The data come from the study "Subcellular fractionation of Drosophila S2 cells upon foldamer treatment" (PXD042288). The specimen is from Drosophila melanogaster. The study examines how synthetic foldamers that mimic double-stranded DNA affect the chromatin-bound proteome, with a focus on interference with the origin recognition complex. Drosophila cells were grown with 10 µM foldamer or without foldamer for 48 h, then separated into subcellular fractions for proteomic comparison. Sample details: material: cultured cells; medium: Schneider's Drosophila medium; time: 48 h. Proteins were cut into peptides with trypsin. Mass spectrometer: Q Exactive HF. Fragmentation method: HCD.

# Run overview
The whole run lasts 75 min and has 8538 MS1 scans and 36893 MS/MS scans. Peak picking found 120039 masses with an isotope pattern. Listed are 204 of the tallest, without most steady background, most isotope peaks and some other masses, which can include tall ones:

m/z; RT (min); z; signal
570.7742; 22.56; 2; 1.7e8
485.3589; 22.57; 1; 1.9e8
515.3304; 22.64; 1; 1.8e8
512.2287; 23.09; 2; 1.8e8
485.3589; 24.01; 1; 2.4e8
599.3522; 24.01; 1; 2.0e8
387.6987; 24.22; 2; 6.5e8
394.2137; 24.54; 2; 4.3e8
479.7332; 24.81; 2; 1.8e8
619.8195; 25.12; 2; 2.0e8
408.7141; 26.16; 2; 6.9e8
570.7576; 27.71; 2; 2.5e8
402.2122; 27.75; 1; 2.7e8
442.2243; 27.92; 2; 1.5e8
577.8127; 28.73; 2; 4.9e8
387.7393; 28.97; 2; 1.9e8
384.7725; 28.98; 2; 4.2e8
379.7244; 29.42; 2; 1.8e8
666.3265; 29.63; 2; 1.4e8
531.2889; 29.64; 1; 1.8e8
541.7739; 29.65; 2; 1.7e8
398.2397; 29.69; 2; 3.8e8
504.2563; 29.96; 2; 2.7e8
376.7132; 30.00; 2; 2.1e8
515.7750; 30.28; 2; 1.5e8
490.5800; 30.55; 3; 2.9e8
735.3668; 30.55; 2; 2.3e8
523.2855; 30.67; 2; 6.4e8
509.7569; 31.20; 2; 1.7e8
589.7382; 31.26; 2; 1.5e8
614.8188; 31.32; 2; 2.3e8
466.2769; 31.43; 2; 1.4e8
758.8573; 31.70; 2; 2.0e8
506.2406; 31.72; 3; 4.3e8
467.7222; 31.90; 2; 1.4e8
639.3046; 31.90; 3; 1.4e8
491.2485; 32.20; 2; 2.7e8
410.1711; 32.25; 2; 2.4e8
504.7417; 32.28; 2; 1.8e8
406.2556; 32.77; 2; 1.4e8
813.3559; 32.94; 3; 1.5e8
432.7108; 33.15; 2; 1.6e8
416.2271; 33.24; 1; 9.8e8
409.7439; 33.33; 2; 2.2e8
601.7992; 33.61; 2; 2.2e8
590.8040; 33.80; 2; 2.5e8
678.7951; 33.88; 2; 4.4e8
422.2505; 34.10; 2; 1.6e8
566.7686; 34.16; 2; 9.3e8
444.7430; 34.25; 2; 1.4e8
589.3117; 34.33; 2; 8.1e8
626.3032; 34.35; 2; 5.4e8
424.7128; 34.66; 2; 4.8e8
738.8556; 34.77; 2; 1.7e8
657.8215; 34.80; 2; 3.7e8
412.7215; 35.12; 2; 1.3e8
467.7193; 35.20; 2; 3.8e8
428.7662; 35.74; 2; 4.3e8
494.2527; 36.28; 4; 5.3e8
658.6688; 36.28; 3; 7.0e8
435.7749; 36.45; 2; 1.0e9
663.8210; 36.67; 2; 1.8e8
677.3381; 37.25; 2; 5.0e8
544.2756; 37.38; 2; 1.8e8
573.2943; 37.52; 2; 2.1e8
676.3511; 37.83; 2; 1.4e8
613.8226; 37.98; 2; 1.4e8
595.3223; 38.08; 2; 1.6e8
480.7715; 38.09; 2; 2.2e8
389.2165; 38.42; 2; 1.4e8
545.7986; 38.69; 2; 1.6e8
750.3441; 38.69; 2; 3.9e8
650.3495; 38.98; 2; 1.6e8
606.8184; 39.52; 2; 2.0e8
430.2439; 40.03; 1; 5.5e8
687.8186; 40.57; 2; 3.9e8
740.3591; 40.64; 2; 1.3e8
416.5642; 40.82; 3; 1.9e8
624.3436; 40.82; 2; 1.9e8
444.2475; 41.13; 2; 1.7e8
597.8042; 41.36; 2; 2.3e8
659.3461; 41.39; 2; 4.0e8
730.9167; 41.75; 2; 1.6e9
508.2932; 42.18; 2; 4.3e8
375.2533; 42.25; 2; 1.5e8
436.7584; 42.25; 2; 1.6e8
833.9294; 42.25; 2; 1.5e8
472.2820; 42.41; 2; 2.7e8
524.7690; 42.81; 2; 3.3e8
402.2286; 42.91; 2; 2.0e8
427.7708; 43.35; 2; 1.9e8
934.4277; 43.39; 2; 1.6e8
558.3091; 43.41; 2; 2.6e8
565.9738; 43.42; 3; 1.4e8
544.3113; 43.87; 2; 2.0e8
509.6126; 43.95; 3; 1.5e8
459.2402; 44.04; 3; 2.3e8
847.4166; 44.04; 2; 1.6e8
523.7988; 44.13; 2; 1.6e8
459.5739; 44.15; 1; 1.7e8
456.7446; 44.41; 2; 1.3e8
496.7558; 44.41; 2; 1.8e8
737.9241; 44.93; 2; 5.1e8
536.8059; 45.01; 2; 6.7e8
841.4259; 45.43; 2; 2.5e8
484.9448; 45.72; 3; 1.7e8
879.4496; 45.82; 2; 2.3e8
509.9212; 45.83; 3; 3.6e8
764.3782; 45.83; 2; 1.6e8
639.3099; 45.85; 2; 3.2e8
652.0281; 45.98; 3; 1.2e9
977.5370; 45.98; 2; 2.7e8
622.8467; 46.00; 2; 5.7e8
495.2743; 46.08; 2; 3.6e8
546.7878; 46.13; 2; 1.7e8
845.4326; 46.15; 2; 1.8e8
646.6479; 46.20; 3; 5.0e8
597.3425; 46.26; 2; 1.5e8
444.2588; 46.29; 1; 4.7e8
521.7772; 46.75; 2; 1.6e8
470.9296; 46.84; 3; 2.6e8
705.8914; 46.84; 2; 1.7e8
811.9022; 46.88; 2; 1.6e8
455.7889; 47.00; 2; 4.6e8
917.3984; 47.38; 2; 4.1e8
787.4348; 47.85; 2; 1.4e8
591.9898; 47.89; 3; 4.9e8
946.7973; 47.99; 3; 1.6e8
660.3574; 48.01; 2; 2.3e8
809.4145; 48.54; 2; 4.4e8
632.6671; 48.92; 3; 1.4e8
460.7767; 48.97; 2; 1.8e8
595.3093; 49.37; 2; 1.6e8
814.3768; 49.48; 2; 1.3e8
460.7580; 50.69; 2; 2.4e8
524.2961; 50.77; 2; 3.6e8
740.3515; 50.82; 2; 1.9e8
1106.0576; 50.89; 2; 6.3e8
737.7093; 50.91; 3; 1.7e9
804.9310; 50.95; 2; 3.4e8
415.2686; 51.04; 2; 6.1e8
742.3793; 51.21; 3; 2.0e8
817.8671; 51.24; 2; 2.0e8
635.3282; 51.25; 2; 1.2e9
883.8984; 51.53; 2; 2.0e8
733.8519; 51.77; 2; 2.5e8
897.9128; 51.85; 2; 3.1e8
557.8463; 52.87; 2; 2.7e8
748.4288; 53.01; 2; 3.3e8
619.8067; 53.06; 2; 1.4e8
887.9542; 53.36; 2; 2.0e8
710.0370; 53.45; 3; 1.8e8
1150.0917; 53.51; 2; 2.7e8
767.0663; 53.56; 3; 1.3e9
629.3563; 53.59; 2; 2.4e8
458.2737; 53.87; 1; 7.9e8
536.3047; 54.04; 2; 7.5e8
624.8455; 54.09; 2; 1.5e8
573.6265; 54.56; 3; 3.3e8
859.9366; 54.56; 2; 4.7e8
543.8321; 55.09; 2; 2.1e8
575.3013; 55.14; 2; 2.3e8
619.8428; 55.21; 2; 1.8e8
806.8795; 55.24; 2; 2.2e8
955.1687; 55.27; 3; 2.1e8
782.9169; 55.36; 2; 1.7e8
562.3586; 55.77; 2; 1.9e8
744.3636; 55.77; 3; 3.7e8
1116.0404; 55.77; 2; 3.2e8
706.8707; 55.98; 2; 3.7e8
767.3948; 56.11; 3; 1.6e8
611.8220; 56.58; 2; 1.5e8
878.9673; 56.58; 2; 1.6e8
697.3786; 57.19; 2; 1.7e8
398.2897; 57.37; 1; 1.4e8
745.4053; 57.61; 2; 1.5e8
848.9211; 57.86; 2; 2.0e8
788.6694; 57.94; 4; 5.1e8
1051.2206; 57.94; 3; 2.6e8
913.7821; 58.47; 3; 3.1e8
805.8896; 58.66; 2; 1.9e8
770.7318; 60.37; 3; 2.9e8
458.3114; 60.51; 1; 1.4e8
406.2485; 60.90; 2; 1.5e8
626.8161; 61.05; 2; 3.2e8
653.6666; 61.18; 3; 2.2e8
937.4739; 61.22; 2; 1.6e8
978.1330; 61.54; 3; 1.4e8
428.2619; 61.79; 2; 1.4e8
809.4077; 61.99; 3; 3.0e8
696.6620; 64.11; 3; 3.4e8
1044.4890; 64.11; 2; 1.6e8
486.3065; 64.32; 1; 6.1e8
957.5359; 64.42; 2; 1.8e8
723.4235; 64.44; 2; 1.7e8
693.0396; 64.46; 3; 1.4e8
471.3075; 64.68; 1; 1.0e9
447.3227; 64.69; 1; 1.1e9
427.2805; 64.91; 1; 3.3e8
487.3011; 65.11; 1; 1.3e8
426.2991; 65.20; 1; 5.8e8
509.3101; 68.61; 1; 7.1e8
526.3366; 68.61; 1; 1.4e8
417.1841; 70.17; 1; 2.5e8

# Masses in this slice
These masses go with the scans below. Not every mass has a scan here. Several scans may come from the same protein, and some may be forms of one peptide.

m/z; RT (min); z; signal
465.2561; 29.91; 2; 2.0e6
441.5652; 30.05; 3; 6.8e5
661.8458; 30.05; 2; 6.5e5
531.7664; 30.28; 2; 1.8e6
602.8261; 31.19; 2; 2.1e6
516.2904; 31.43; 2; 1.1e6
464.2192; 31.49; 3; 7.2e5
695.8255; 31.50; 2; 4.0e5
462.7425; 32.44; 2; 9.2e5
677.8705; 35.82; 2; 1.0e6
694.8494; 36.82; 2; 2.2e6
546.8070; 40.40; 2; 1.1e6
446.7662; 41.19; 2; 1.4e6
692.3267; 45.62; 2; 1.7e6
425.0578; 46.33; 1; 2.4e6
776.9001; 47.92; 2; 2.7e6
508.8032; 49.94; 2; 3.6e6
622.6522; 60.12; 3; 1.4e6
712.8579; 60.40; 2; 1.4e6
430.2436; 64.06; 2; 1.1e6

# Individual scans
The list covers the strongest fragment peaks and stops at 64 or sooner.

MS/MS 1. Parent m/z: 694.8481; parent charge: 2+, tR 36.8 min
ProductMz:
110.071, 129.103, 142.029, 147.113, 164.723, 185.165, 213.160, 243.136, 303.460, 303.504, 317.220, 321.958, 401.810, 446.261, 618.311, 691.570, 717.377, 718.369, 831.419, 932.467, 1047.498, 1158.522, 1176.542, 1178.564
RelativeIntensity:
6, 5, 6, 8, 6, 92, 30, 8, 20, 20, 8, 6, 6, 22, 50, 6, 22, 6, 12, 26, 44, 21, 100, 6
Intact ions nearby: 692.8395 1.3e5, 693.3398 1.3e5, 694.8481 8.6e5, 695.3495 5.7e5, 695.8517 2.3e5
Match: VIEDTNVGDEGLK
Estimated probability: 99%
Peak assignments: 129.103 (y1-H2O), 147.113 (y1), 185.165 (a2), 213.160 (b2), 243.136 (int IE), 317.220 (y3), 446.261 (y4), 618.311 (y6), 717.377 (y7), 831.419 (y8), 932.467 (y9), 1047.498 (y10), 1158.522 (y11-H2O), 1176.542 (y11)

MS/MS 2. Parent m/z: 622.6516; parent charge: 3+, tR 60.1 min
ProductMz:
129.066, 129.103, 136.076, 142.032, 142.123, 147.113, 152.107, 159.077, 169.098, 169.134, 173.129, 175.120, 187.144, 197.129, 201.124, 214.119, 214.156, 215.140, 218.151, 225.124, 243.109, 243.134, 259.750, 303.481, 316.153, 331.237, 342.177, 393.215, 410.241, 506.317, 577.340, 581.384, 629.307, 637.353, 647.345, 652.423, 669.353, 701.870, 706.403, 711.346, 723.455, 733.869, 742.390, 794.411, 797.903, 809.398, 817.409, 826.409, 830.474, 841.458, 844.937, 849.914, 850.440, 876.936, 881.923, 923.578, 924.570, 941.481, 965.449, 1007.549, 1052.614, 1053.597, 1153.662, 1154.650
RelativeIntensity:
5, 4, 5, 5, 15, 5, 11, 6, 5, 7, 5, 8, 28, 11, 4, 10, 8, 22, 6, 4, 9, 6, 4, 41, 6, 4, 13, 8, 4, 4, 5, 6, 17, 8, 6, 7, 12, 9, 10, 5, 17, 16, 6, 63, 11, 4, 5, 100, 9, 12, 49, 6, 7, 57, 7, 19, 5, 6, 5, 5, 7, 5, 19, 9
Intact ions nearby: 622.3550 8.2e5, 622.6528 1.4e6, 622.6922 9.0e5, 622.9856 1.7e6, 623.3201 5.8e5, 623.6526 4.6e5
Match: LTGQEELIRDLEM[Oxidation]FR
Estimated probability: 99%
Peak assignments: 175.120 (y1), 187.144 (a2), 197.129 (b2-H2O), 215.140 (b2), 637.353 (y10-CH4SO++), 669.353 (y10++), 701.870 (y11-CH4SO++), 711.346 (y5), 733.869 (y11++), 794.411 (y13-CH4SO++), 797.903 (y12++), 817.409 (y13-H2O++), 826.409 (y13++), 844.937 (y14-CH4SO++), 876.936 (y14++), 965.449 (y7-NH3)
Probably mixed in: VNQIGTVTESIAAHLLAK, charge 3, m/z 622.35; its peaks: 147.113 (y1), 214.119 (b2), 218.151 (y2), 331.237 (y3), 342.177 (b3), 723.455 (y7), 1052.614 (y10), 1153.662 (y11)

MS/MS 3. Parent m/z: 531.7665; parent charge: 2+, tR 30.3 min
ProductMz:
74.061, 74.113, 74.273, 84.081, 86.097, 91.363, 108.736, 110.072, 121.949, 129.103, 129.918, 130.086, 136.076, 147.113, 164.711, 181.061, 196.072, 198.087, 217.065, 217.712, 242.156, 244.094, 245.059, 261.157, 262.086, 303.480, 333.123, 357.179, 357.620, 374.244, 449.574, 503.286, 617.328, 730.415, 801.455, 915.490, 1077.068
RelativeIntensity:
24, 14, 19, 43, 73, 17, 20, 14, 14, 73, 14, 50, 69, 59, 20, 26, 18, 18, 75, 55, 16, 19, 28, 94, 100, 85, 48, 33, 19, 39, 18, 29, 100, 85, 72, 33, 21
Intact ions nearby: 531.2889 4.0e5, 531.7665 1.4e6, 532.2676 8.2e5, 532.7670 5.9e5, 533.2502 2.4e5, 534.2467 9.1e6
Match: M[Oxidation]NALNEINK
Estimated probability: 99%
Peak assignments: 84.081 (Imm-K-NH3), 86.097 (Imm-L/I), 129.103 (y1-H2O), 130.086 (y1-NH3), 147.113 (y1), 198.087 (b2-CH4SO), 244.094 (int NE), 245.059 (b2-NH3), 261.157 (y2), 262.086 (b2), 333.123 (b3), 357.179 (int LNE), 374.244 (y3), 503.286 (y4), 617.328 (y5), 730.415 (y6), 801.455 (y7), 915.490 (y8)

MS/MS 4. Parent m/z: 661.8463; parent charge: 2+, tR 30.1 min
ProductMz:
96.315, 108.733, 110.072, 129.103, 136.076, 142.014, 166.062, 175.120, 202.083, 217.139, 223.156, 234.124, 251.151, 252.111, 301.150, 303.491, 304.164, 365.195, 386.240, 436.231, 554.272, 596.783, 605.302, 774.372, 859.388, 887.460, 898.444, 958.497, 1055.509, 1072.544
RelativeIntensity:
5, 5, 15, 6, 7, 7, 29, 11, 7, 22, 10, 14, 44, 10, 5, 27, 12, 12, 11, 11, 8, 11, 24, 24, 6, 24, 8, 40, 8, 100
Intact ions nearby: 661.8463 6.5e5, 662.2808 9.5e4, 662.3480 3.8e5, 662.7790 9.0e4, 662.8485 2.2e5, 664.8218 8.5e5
Match: IHNALNGVAEER
Estimated probability: 99%
Peak assignments: 110.072 (Imm-H), 175.120 (y1), 223.156 (a2), 251.151 (b2), 252.111 (int HN), 304.164 (y2), 365.195 (b3), 436.231 (b4), 596.783 (y11-NH3++), 605.302 (y11++), 774.372 (y7), 887.460 (y8), 958.497 (y9), 1055.509 (y10-NH3), 1072.544 (y10)

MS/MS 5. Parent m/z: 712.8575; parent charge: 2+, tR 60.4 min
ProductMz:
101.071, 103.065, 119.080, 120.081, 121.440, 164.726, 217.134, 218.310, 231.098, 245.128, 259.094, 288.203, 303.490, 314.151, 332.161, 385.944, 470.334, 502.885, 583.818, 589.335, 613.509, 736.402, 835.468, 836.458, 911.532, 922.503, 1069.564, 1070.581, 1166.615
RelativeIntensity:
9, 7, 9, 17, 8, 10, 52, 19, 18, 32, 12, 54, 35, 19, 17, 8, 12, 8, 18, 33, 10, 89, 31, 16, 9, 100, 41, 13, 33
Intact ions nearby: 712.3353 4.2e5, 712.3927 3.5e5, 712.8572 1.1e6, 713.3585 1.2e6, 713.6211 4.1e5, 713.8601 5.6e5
Match: EEPFSVFSVDIR
Estimated probability: 99%
Peak assignments: 120.081 (Imm-F), 217.134 (int PF-CO), 231.098 (a2), 245.128 (int PF), 259.094 (b2), 288.203 (y2), 314.151 (int PFS-H2O), 332.161 (int PFS), 583.818 (y10++), 589.335 (y5), 736.402 (y6), 835.468 (y7), 922.503 (y8), 1069.564 (y9), 1166.615 (y10)

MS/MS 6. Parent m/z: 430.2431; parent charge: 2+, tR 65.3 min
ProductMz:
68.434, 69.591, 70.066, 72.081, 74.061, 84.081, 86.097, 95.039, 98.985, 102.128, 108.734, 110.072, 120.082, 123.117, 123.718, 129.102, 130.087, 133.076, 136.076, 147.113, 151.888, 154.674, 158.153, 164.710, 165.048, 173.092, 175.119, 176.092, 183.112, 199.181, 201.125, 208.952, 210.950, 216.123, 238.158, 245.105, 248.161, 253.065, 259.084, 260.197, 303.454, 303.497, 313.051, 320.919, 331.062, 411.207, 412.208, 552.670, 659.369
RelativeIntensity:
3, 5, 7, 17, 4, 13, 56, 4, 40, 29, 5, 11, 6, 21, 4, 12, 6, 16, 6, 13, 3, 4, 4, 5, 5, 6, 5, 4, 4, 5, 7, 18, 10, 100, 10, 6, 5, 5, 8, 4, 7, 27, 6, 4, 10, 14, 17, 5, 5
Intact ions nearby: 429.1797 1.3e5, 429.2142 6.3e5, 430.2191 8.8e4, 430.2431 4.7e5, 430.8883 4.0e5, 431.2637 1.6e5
Match: unknown

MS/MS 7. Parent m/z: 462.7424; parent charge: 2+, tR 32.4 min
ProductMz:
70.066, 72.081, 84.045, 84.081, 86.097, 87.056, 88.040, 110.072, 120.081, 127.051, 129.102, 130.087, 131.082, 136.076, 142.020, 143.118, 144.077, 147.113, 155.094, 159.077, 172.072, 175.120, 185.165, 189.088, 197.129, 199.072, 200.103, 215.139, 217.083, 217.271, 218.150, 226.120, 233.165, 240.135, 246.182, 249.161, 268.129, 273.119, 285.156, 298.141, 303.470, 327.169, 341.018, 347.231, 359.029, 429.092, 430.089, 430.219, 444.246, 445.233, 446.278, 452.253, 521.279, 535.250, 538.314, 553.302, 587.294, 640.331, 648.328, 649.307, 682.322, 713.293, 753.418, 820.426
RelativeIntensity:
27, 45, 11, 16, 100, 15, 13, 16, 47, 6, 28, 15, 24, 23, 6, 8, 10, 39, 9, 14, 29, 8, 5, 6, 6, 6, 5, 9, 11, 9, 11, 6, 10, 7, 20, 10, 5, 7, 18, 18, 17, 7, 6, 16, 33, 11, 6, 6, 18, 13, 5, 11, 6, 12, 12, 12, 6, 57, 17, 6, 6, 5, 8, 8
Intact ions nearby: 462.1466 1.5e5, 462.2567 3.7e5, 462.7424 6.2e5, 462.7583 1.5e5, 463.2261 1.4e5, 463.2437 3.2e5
Match: NGLSTSFAK
Estimated probability: 99%
Peak assignments: 84.081 (Imm-K-NH3), 86.097 (Imm-L/I), 87.056 (a1), 120.081 (Imm-F), 129.102 (y1-H2O), 130.087 (y1-NH3), 144.077 (a2), 147.113 (y1), 172.072 (b2), 218.150 (y2), 268.129 (b3-NH3), 285.156 (b3), 452.253 (y4), 553.302 (y5), 640.331 (y6), 753.418 (y7)

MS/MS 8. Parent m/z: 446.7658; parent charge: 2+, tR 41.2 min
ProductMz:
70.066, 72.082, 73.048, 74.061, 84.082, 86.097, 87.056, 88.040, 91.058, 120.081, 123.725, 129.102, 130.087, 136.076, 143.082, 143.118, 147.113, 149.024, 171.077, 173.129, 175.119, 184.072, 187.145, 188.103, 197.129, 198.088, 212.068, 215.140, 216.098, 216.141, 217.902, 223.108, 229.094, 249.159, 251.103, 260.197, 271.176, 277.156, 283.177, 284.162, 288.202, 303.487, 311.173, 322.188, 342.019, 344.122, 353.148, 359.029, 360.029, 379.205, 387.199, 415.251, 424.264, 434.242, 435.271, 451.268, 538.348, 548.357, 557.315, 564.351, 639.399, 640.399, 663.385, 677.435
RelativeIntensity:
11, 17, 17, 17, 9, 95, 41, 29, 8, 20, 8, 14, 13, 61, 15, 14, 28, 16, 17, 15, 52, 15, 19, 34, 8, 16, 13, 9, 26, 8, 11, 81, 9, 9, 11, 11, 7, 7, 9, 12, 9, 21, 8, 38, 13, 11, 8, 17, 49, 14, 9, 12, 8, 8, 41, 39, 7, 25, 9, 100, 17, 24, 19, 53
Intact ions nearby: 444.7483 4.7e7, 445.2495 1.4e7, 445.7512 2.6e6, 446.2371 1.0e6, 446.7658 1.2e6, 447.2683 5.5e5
Match: NTILYIR
Estimated probability: 85%
Could also be: NTILYLR (prob. 15%)
The I/L forms fit the peaks equally well.
Peak assignments under the best match: 74.061 (Imm-T), 86.097 (Imm-L/I), 87.056 (a1), 136.076 (Imm-Y), 175.119 (y1), 187.145 (int TI-CO), 188.103 (a2), 197.129 (int TI-H2O), 198.088 (b2-H2O), 215.140 (int TI), 216.098 (b2), 249.159 (int LY-CO), 271.176 (y2-NH3), 277.156 (int LY), 288.202 (y2), 311.173 (b3-H2O), 434.242 (y3-NH3), 451.268 (y3), 564.351 (y4), 677.435 (y5)

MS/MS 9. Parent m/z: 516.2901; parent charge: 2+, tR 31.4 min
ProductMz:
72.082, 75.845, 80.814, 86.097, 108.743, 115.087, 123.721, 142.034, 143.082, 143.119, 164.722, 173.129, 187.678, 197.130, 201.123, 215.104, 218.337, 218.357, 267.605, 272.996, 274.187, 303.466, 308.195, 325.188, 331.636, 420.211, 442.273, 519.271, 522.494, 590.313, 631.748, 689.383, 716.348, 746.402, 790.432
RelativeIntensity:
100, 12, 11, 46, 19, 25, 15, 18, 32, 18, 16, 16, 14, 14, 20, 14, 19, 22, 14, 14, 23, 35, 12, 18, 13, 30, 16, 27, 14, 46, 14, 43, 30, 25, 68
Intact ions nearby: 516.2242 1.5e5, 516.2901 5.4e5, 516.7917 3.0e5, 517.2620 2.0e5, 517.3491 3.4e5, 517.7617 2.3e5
Match: AAVTVAVTGDK
Estimated probability: 99%
Peak assignments: 72.082 (Imm-V), 115.087 (a2), 143.082 (b2), 173.129 (int VT-CO), 201.123 (int VT), 325.188 (b4-H2O), 420.211 (y4), 442.273 (b5), 519.271 (y5), 590.313 (y6), 689.383 (y7), 790.432 (y8)

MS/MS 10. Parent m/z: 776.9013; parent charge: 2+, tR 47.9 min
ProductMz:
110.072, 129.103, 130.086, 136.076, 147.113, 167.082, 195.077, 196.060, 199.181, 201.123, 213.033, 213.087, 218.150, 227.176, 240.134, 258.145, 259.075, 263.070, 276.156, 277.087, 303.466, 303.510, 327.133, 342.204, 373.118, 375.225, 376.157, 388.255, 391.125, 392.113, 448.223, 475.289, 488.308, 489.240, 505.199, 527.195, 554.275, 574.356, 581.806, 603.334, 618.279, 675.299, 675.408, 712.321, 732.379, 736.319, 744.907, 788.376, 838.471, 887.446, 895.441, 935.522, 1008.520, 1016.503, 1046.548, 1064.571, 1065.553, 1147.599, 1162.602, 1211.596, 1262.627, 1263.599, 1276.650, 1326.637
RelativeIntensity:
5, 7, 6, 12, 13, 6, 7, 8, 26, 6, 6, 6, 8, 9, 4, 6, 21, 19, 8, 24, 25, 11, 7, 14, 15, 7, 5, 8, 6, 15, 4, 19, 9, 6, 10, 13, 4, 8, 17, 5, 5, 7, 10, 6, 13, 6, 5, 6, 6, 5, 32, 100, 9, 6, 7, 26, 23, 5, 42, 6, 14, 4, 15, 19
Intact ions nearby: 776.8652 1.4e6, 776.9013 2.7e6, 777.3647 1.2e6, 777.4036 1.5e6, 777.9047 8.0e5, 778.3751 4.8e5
Match: ILDM[Oxidation]EPYTVSGLAK
Estimated probability: 99%
Peak assignments: 129.103 (y1-H2O), 130.086 (y1-NH3), 136.076 (Imm-Y), 147.113 (y1), 199.181 (a2), 201.123 (y2-NH3), 218.150 (y2), 227.176 (b2), 240.134 (int SGL-H2O), 258.145 (int SGL), 342.204 (b3), 376.157 (int LDM[Oxidation]), 388.255 (y4), 392.113 (int DM[Oxidation]E), 475.289 (y5), 489.240 (b4), 505.199 (int LDM[Oxidation]E), 574.356 (y6), 618.279 (b5), 675.408 (y7), 744.907 (parent-CH4SO++), 838.471 (y8), 935.522 (y9), 1046.548 (y10-H2O), 1064.571 (y10), 1147.599 (y11-CH4SO), 1211.596 (y11), 1262.627 (y12-CH4SO), 1326.637 (y12)

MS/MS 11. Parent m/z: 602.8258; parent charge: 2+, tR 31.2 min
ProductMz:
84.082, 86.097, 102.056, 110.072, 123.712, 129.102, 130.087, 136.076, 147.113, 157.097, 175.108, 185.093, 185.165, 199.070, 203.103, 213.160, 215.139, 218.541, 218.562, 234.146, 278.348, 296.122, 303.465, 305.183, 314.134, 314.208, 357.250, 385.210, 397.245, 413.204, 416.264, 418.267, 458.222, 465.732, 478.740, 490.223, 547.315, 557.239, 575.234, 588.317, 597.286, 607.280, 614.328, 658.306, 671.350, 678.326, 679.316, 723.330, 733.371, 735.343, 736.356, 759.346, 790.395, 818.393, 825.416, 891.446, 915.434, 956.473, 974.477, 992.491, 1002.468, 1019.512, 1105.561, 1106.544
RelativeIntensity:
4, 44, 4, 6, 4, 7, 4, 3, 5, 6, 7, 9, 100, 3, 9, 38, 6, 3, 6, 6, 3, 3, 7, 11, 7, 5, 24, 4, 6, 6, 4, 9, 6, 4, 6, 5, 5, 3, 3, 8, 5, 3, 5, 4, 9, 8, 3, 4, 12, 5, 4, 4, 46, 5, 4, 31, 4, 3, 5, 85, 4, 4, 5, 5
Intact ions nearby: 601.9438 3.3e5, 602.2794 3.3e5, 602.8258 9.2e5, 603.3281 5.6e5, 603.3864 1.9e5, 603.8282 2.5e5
Match: VITTGGEEIASK
Estimated probability: 99%
Peak assignments: 84.082 (Imm-K-NH3), 86.097 (Imm-L/I), 102.056 (Imm-E), 129.102 (y1-H2O), 130.087 (y1-NH3), 147.113 (y1), 175.108 (int TT-CO), 185.093 (int TT-H2O), 185.165 (a2), 203.103 (int TT), 213.160 (b2), 215.139 (int IT), 234.146 (y2), 305.183 (y3), 314.208 (b3), 397.245 (b4-H2O), 418.267 (y4), 547.315 (y5), 733.371 (y7), 790.395 (y8), 891.446 (y9), 974.477 (y10-H2O), 992.491 (y10)

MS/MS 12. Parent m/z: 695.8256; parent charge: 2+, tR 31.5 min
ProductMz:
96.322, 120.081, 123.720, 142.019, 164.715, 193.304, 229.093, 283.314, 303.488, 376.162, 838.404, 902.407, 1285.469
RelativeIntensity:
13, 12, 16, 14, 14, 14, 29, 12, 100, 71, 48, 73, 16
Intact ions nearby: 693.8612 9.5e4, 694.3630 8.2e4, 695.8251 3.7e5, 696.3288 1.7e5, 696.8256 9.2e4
Match: NNFLPSADM[Oxidation]HTK
Estimated probability: 90%
Peak assignments: 120.081 (Imm-F), 229.093 (b2), 376.162 (b3), 838.404 (y8-CH4SO), 902.407 (y8)

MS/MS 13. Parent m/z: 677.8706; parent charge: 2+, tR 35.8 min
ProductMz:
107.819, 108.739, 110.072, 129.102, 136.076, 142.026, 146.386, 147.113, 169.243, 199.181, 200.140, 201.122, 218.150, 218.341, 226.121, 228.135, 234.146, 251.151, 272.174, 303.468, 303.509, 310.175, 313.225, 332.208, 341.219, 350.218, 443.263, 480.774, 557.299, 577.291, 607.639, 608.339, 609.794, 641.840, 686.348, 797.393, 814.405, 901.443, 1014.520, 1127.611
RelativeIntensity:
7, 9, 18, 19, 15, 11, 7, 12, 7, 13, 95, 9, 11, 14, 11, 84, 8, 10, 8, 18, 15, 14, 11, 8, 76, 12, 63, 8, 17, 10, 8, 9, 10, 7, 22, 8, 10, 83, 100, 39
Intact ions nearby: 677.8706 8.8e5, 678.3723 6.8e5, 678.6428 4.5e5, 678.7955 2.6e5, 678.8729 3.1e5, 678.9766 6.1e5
Match: NLIISQENPQAK
Estimated probability: 99%
Peak assignments: 129.102 (y1-H2O), 147.113 (y1), 200.140 (a2), 201.122 (y2-NH3), 218.150 (y2), 228.135 (b2), 313.225 (a3), 341.219 (b3), 443.263 (y4), 557.299 (y5), 686.348 (y6), 814.405 (y7), 901.443 (y8), 1014.520 (y9), 1127.611 (y10)

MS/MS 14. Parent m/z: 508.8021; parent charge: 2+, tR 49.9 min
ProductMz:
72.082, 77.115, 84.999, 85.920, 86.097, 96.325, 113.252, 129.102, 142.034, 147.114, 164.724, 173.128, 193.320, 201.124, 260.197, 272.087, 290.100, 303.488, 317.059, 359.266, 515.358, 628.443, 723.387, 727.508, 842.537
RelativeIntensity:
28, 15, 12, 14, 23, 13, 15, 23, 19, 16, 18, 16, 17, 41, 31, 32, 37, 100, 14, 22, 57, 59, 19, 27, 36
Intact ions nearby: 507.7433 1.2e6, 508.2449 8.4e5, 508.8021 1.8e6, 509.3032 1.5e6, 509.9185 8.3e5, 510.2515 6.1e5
Match: SSDVLGVVLK
Estimated probability: 99%
Peak assignments: 72.082 (Imm-V), 86.097 (Imm-L/I), 129.102 (y1-H2O), 147.114 (y1), 260.197 (y2), 272.087 (b3-H2O), 290.100 (b3), 359.266 (y3), 515.358 (y5), 628.443 (y6), 727.508 (y7), 842.537 (y8)

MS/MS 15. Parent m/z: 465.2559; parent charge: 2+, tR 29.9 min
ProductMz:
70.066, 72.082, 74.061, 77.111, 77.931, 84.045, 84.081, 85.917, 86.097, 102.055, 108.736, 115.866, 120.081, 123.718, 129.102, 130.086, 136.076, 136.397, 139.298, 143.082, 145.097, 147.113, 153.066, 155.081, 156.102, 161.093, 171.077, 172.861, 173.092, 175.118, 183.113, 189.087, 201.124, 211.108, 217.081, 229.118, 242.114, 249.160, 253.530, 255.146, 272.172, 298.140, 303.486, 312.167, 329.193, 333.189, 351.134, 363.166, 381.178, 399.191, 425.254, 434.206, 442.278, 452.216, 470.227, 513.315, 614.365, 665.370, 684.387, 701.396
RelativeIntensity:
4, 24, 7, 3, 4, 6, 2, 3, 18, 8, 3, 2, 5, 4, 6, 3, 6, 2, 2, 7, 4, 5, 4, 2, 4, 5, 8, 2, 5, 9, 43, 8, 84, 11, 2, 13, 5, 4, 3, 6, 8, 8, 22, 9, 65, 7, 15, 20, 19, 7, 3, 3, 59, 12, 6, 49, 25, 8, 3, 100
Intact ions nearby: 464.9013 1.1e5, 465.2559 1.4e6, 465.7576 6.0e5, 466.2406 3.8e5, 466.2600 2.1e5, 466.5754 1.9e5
Match: EVSTALGPR
Estimated probability: 99%
Peak assignments: 70.066 (Imm-P), 72.082 (Imm-V), 74.061 (Imm-T), 84.045 (Imm-E-H2O), 86.097 (Imm-L/I), 102.055 (a1), 145.097 (int TA-CO), 155.081 (int GP), 161.093 (int ST-CO), 171.077 (int ST-H2O), 173.092 (int TA), 175.118 (y1), 189.087 (int ST), 201.124 (a2), 211.108 (b2-H2O), 229.118 (b2), 255.146 (y2-NH3), 272.172 (y2), 298.140 (b3-H2O), 312.167 (y3-NH3), 329.193 (y3), 399.191 (b4-H2O), 425.254 (y4-NH3), 442.278 (y4), 470.227 (b5-H2O), 513.315 (y5), 614.365 (y6), 701.396 (y7)

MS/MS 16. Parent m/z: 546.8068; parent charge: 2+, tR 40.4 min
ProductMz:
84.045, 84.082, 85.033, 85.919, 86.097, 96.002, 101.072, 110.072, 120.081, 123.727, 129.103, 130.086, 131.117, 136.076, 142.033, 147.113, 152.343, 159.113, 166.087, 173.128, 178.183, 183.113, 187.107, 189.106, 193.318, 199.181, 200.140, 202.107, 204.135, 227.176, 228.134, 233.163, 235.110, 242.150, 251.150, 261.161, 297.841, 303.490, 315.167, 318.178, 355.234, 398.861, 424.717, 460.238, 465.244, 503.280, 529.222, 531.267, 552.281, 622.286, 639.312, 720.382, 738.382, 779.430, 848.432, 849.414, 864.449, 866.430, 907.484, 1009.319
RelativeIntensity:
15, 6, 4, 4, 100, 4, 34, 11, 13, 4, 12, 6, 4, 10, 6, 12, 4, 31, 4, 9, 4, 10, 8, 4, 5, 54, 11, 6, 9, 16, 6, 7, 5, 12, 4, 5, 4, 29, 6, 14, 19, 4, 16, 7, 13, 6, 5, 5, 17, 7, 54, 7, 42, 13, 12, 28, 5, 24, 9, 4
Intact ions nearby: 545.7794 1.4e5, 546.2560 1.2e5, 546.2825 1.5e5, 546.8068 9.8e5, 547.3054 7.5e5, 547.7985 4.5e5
Match: LLQVSSFNGK
Estimated probability: 99%
Peak assignments: 84.045 (Imm-Q-NH3), 84.082 (Imm-K-NH3), 86.097 (Imm-L/I), 101.072 (Imm-Q), 120.081 (Imm-F), 129.103 (y1-H2O), 130.086 (y1-NH3), 147.113 (y1), 187.107 (y2-NH3), 199.181 (a2), 200.140 (int QV-CO), 204.135 (y2), 227.176 (b2), 228.134 (int QV), 235.110 (int SF), 242.150 (int LQ), 318.178 (y3), 355.234 (b3), 424.717 (y8-H2O++), 465.244 (y4), 552.281 (y5), 622.286 (y6-NH3), 639.312 (y6), 738.382 (y7), 848.432 (y8-H2O), 849.414 (y8-NH3), 866.430 (y8)
Probably mixed in: SVQYLNEIK, charge 2, m/z 547.30; its peaks: 315.167 (b3), 503.280 (y4), 779.430 (y6), 907.484 (y7)

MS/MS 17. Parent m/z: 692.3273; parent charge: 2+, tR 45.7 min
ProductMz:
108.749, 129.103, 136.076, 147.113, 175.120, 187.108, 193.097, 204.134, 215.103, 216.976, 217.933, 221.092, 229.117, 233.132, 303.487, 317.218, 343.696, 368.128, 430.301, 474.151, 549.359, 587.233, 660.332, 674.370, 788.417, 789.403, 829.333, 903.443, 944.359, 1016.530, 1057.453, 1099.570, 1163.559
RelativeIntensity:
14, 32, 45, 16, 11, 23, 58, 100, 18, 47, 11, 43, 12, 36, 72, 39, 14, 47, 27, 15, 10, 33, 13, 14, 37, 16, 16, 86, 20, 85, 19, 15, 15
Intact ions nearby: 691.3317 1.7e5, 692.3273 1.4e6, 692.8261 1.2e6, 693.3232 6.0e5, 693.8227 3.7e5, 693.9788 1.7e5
Match: GYM[Oxidation]LDNEDLIGK
Estimated probability: 99%
Peak assignments: 129.103 (y1-H2O), 136.076 (Imm-Y), 147.113 (y1), 187.108 (y2-NH3), 193.097 (a2), 204.134 (y2), 221.092 (b2), 229.117 (int LD), 317.218 (y3), 368.128 (b3), 430.301 (y4), 660.332 (parent-CH4SO++), 674.370 (y6), 788.417 (y7), 903.443 (y8), 1016.530 (y9), 1163.559 (y10)

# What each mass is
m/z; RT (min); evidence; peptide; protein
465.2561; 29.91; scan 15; EVSTALGPR; faf
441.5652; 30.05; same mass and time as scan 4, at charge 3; IHNALNGVAEER; faf
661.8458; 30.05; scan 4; IHNALNGVAEER; faf
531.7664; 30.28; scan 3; M[Oxidation]NALNEINK; faf
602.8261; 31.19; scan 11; VITTGGEEIASK; faf
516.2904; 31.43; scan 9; AAVTVAVTGDK; faf
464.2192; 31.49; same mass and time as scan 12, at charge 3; NNFLPSADM[Oxidation]HTK; faf
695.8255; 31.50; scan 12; NNFLPSADM[Oxidation]HTK; faf
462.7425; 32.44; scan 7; NGLSTSFAK; faf
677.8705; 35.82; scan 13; NLIISQENPQAK; faf
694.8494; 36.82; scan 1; VIEDTNVGDEGLK; faf
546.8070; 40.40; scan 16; LLQVSSFNGK; faf
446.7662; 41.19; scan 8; NTILYIR; faf
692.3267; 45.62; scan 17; GYM[Oxidation]LDNEDLIGK; faf
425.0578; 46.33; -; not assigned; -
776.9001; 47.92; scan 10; ILDM[Oxidation]EPYTVSGLAK; faf
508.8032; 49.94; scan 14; SSDVLGVVLK; faf
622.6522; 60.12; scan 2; LTGQEELIRDLEM[Oxidation]FR; faf
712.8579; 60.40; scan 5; EEPFSVFSVDIR; faf
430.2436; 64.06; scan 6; not assigned; -

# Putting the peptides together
- Scans 1, 2, 3, 4, 5, 7, 8, 9, 10, 11, 12, 13, 14, 15, 16 and 17: 16 peptides of Probable ubiquitin carboxyl-terminal hydrolase FAF (faf, P55824). These scans cover residues 162-170, 394-408, 415-433, 471-480, 836-847, 853-864, 871-879, 979-985, 1159-1169, 1252-1263, 1849-1860, 1936-1949, 2380-2392, 2446-2457 and 2763-2774 of its 2778 residues.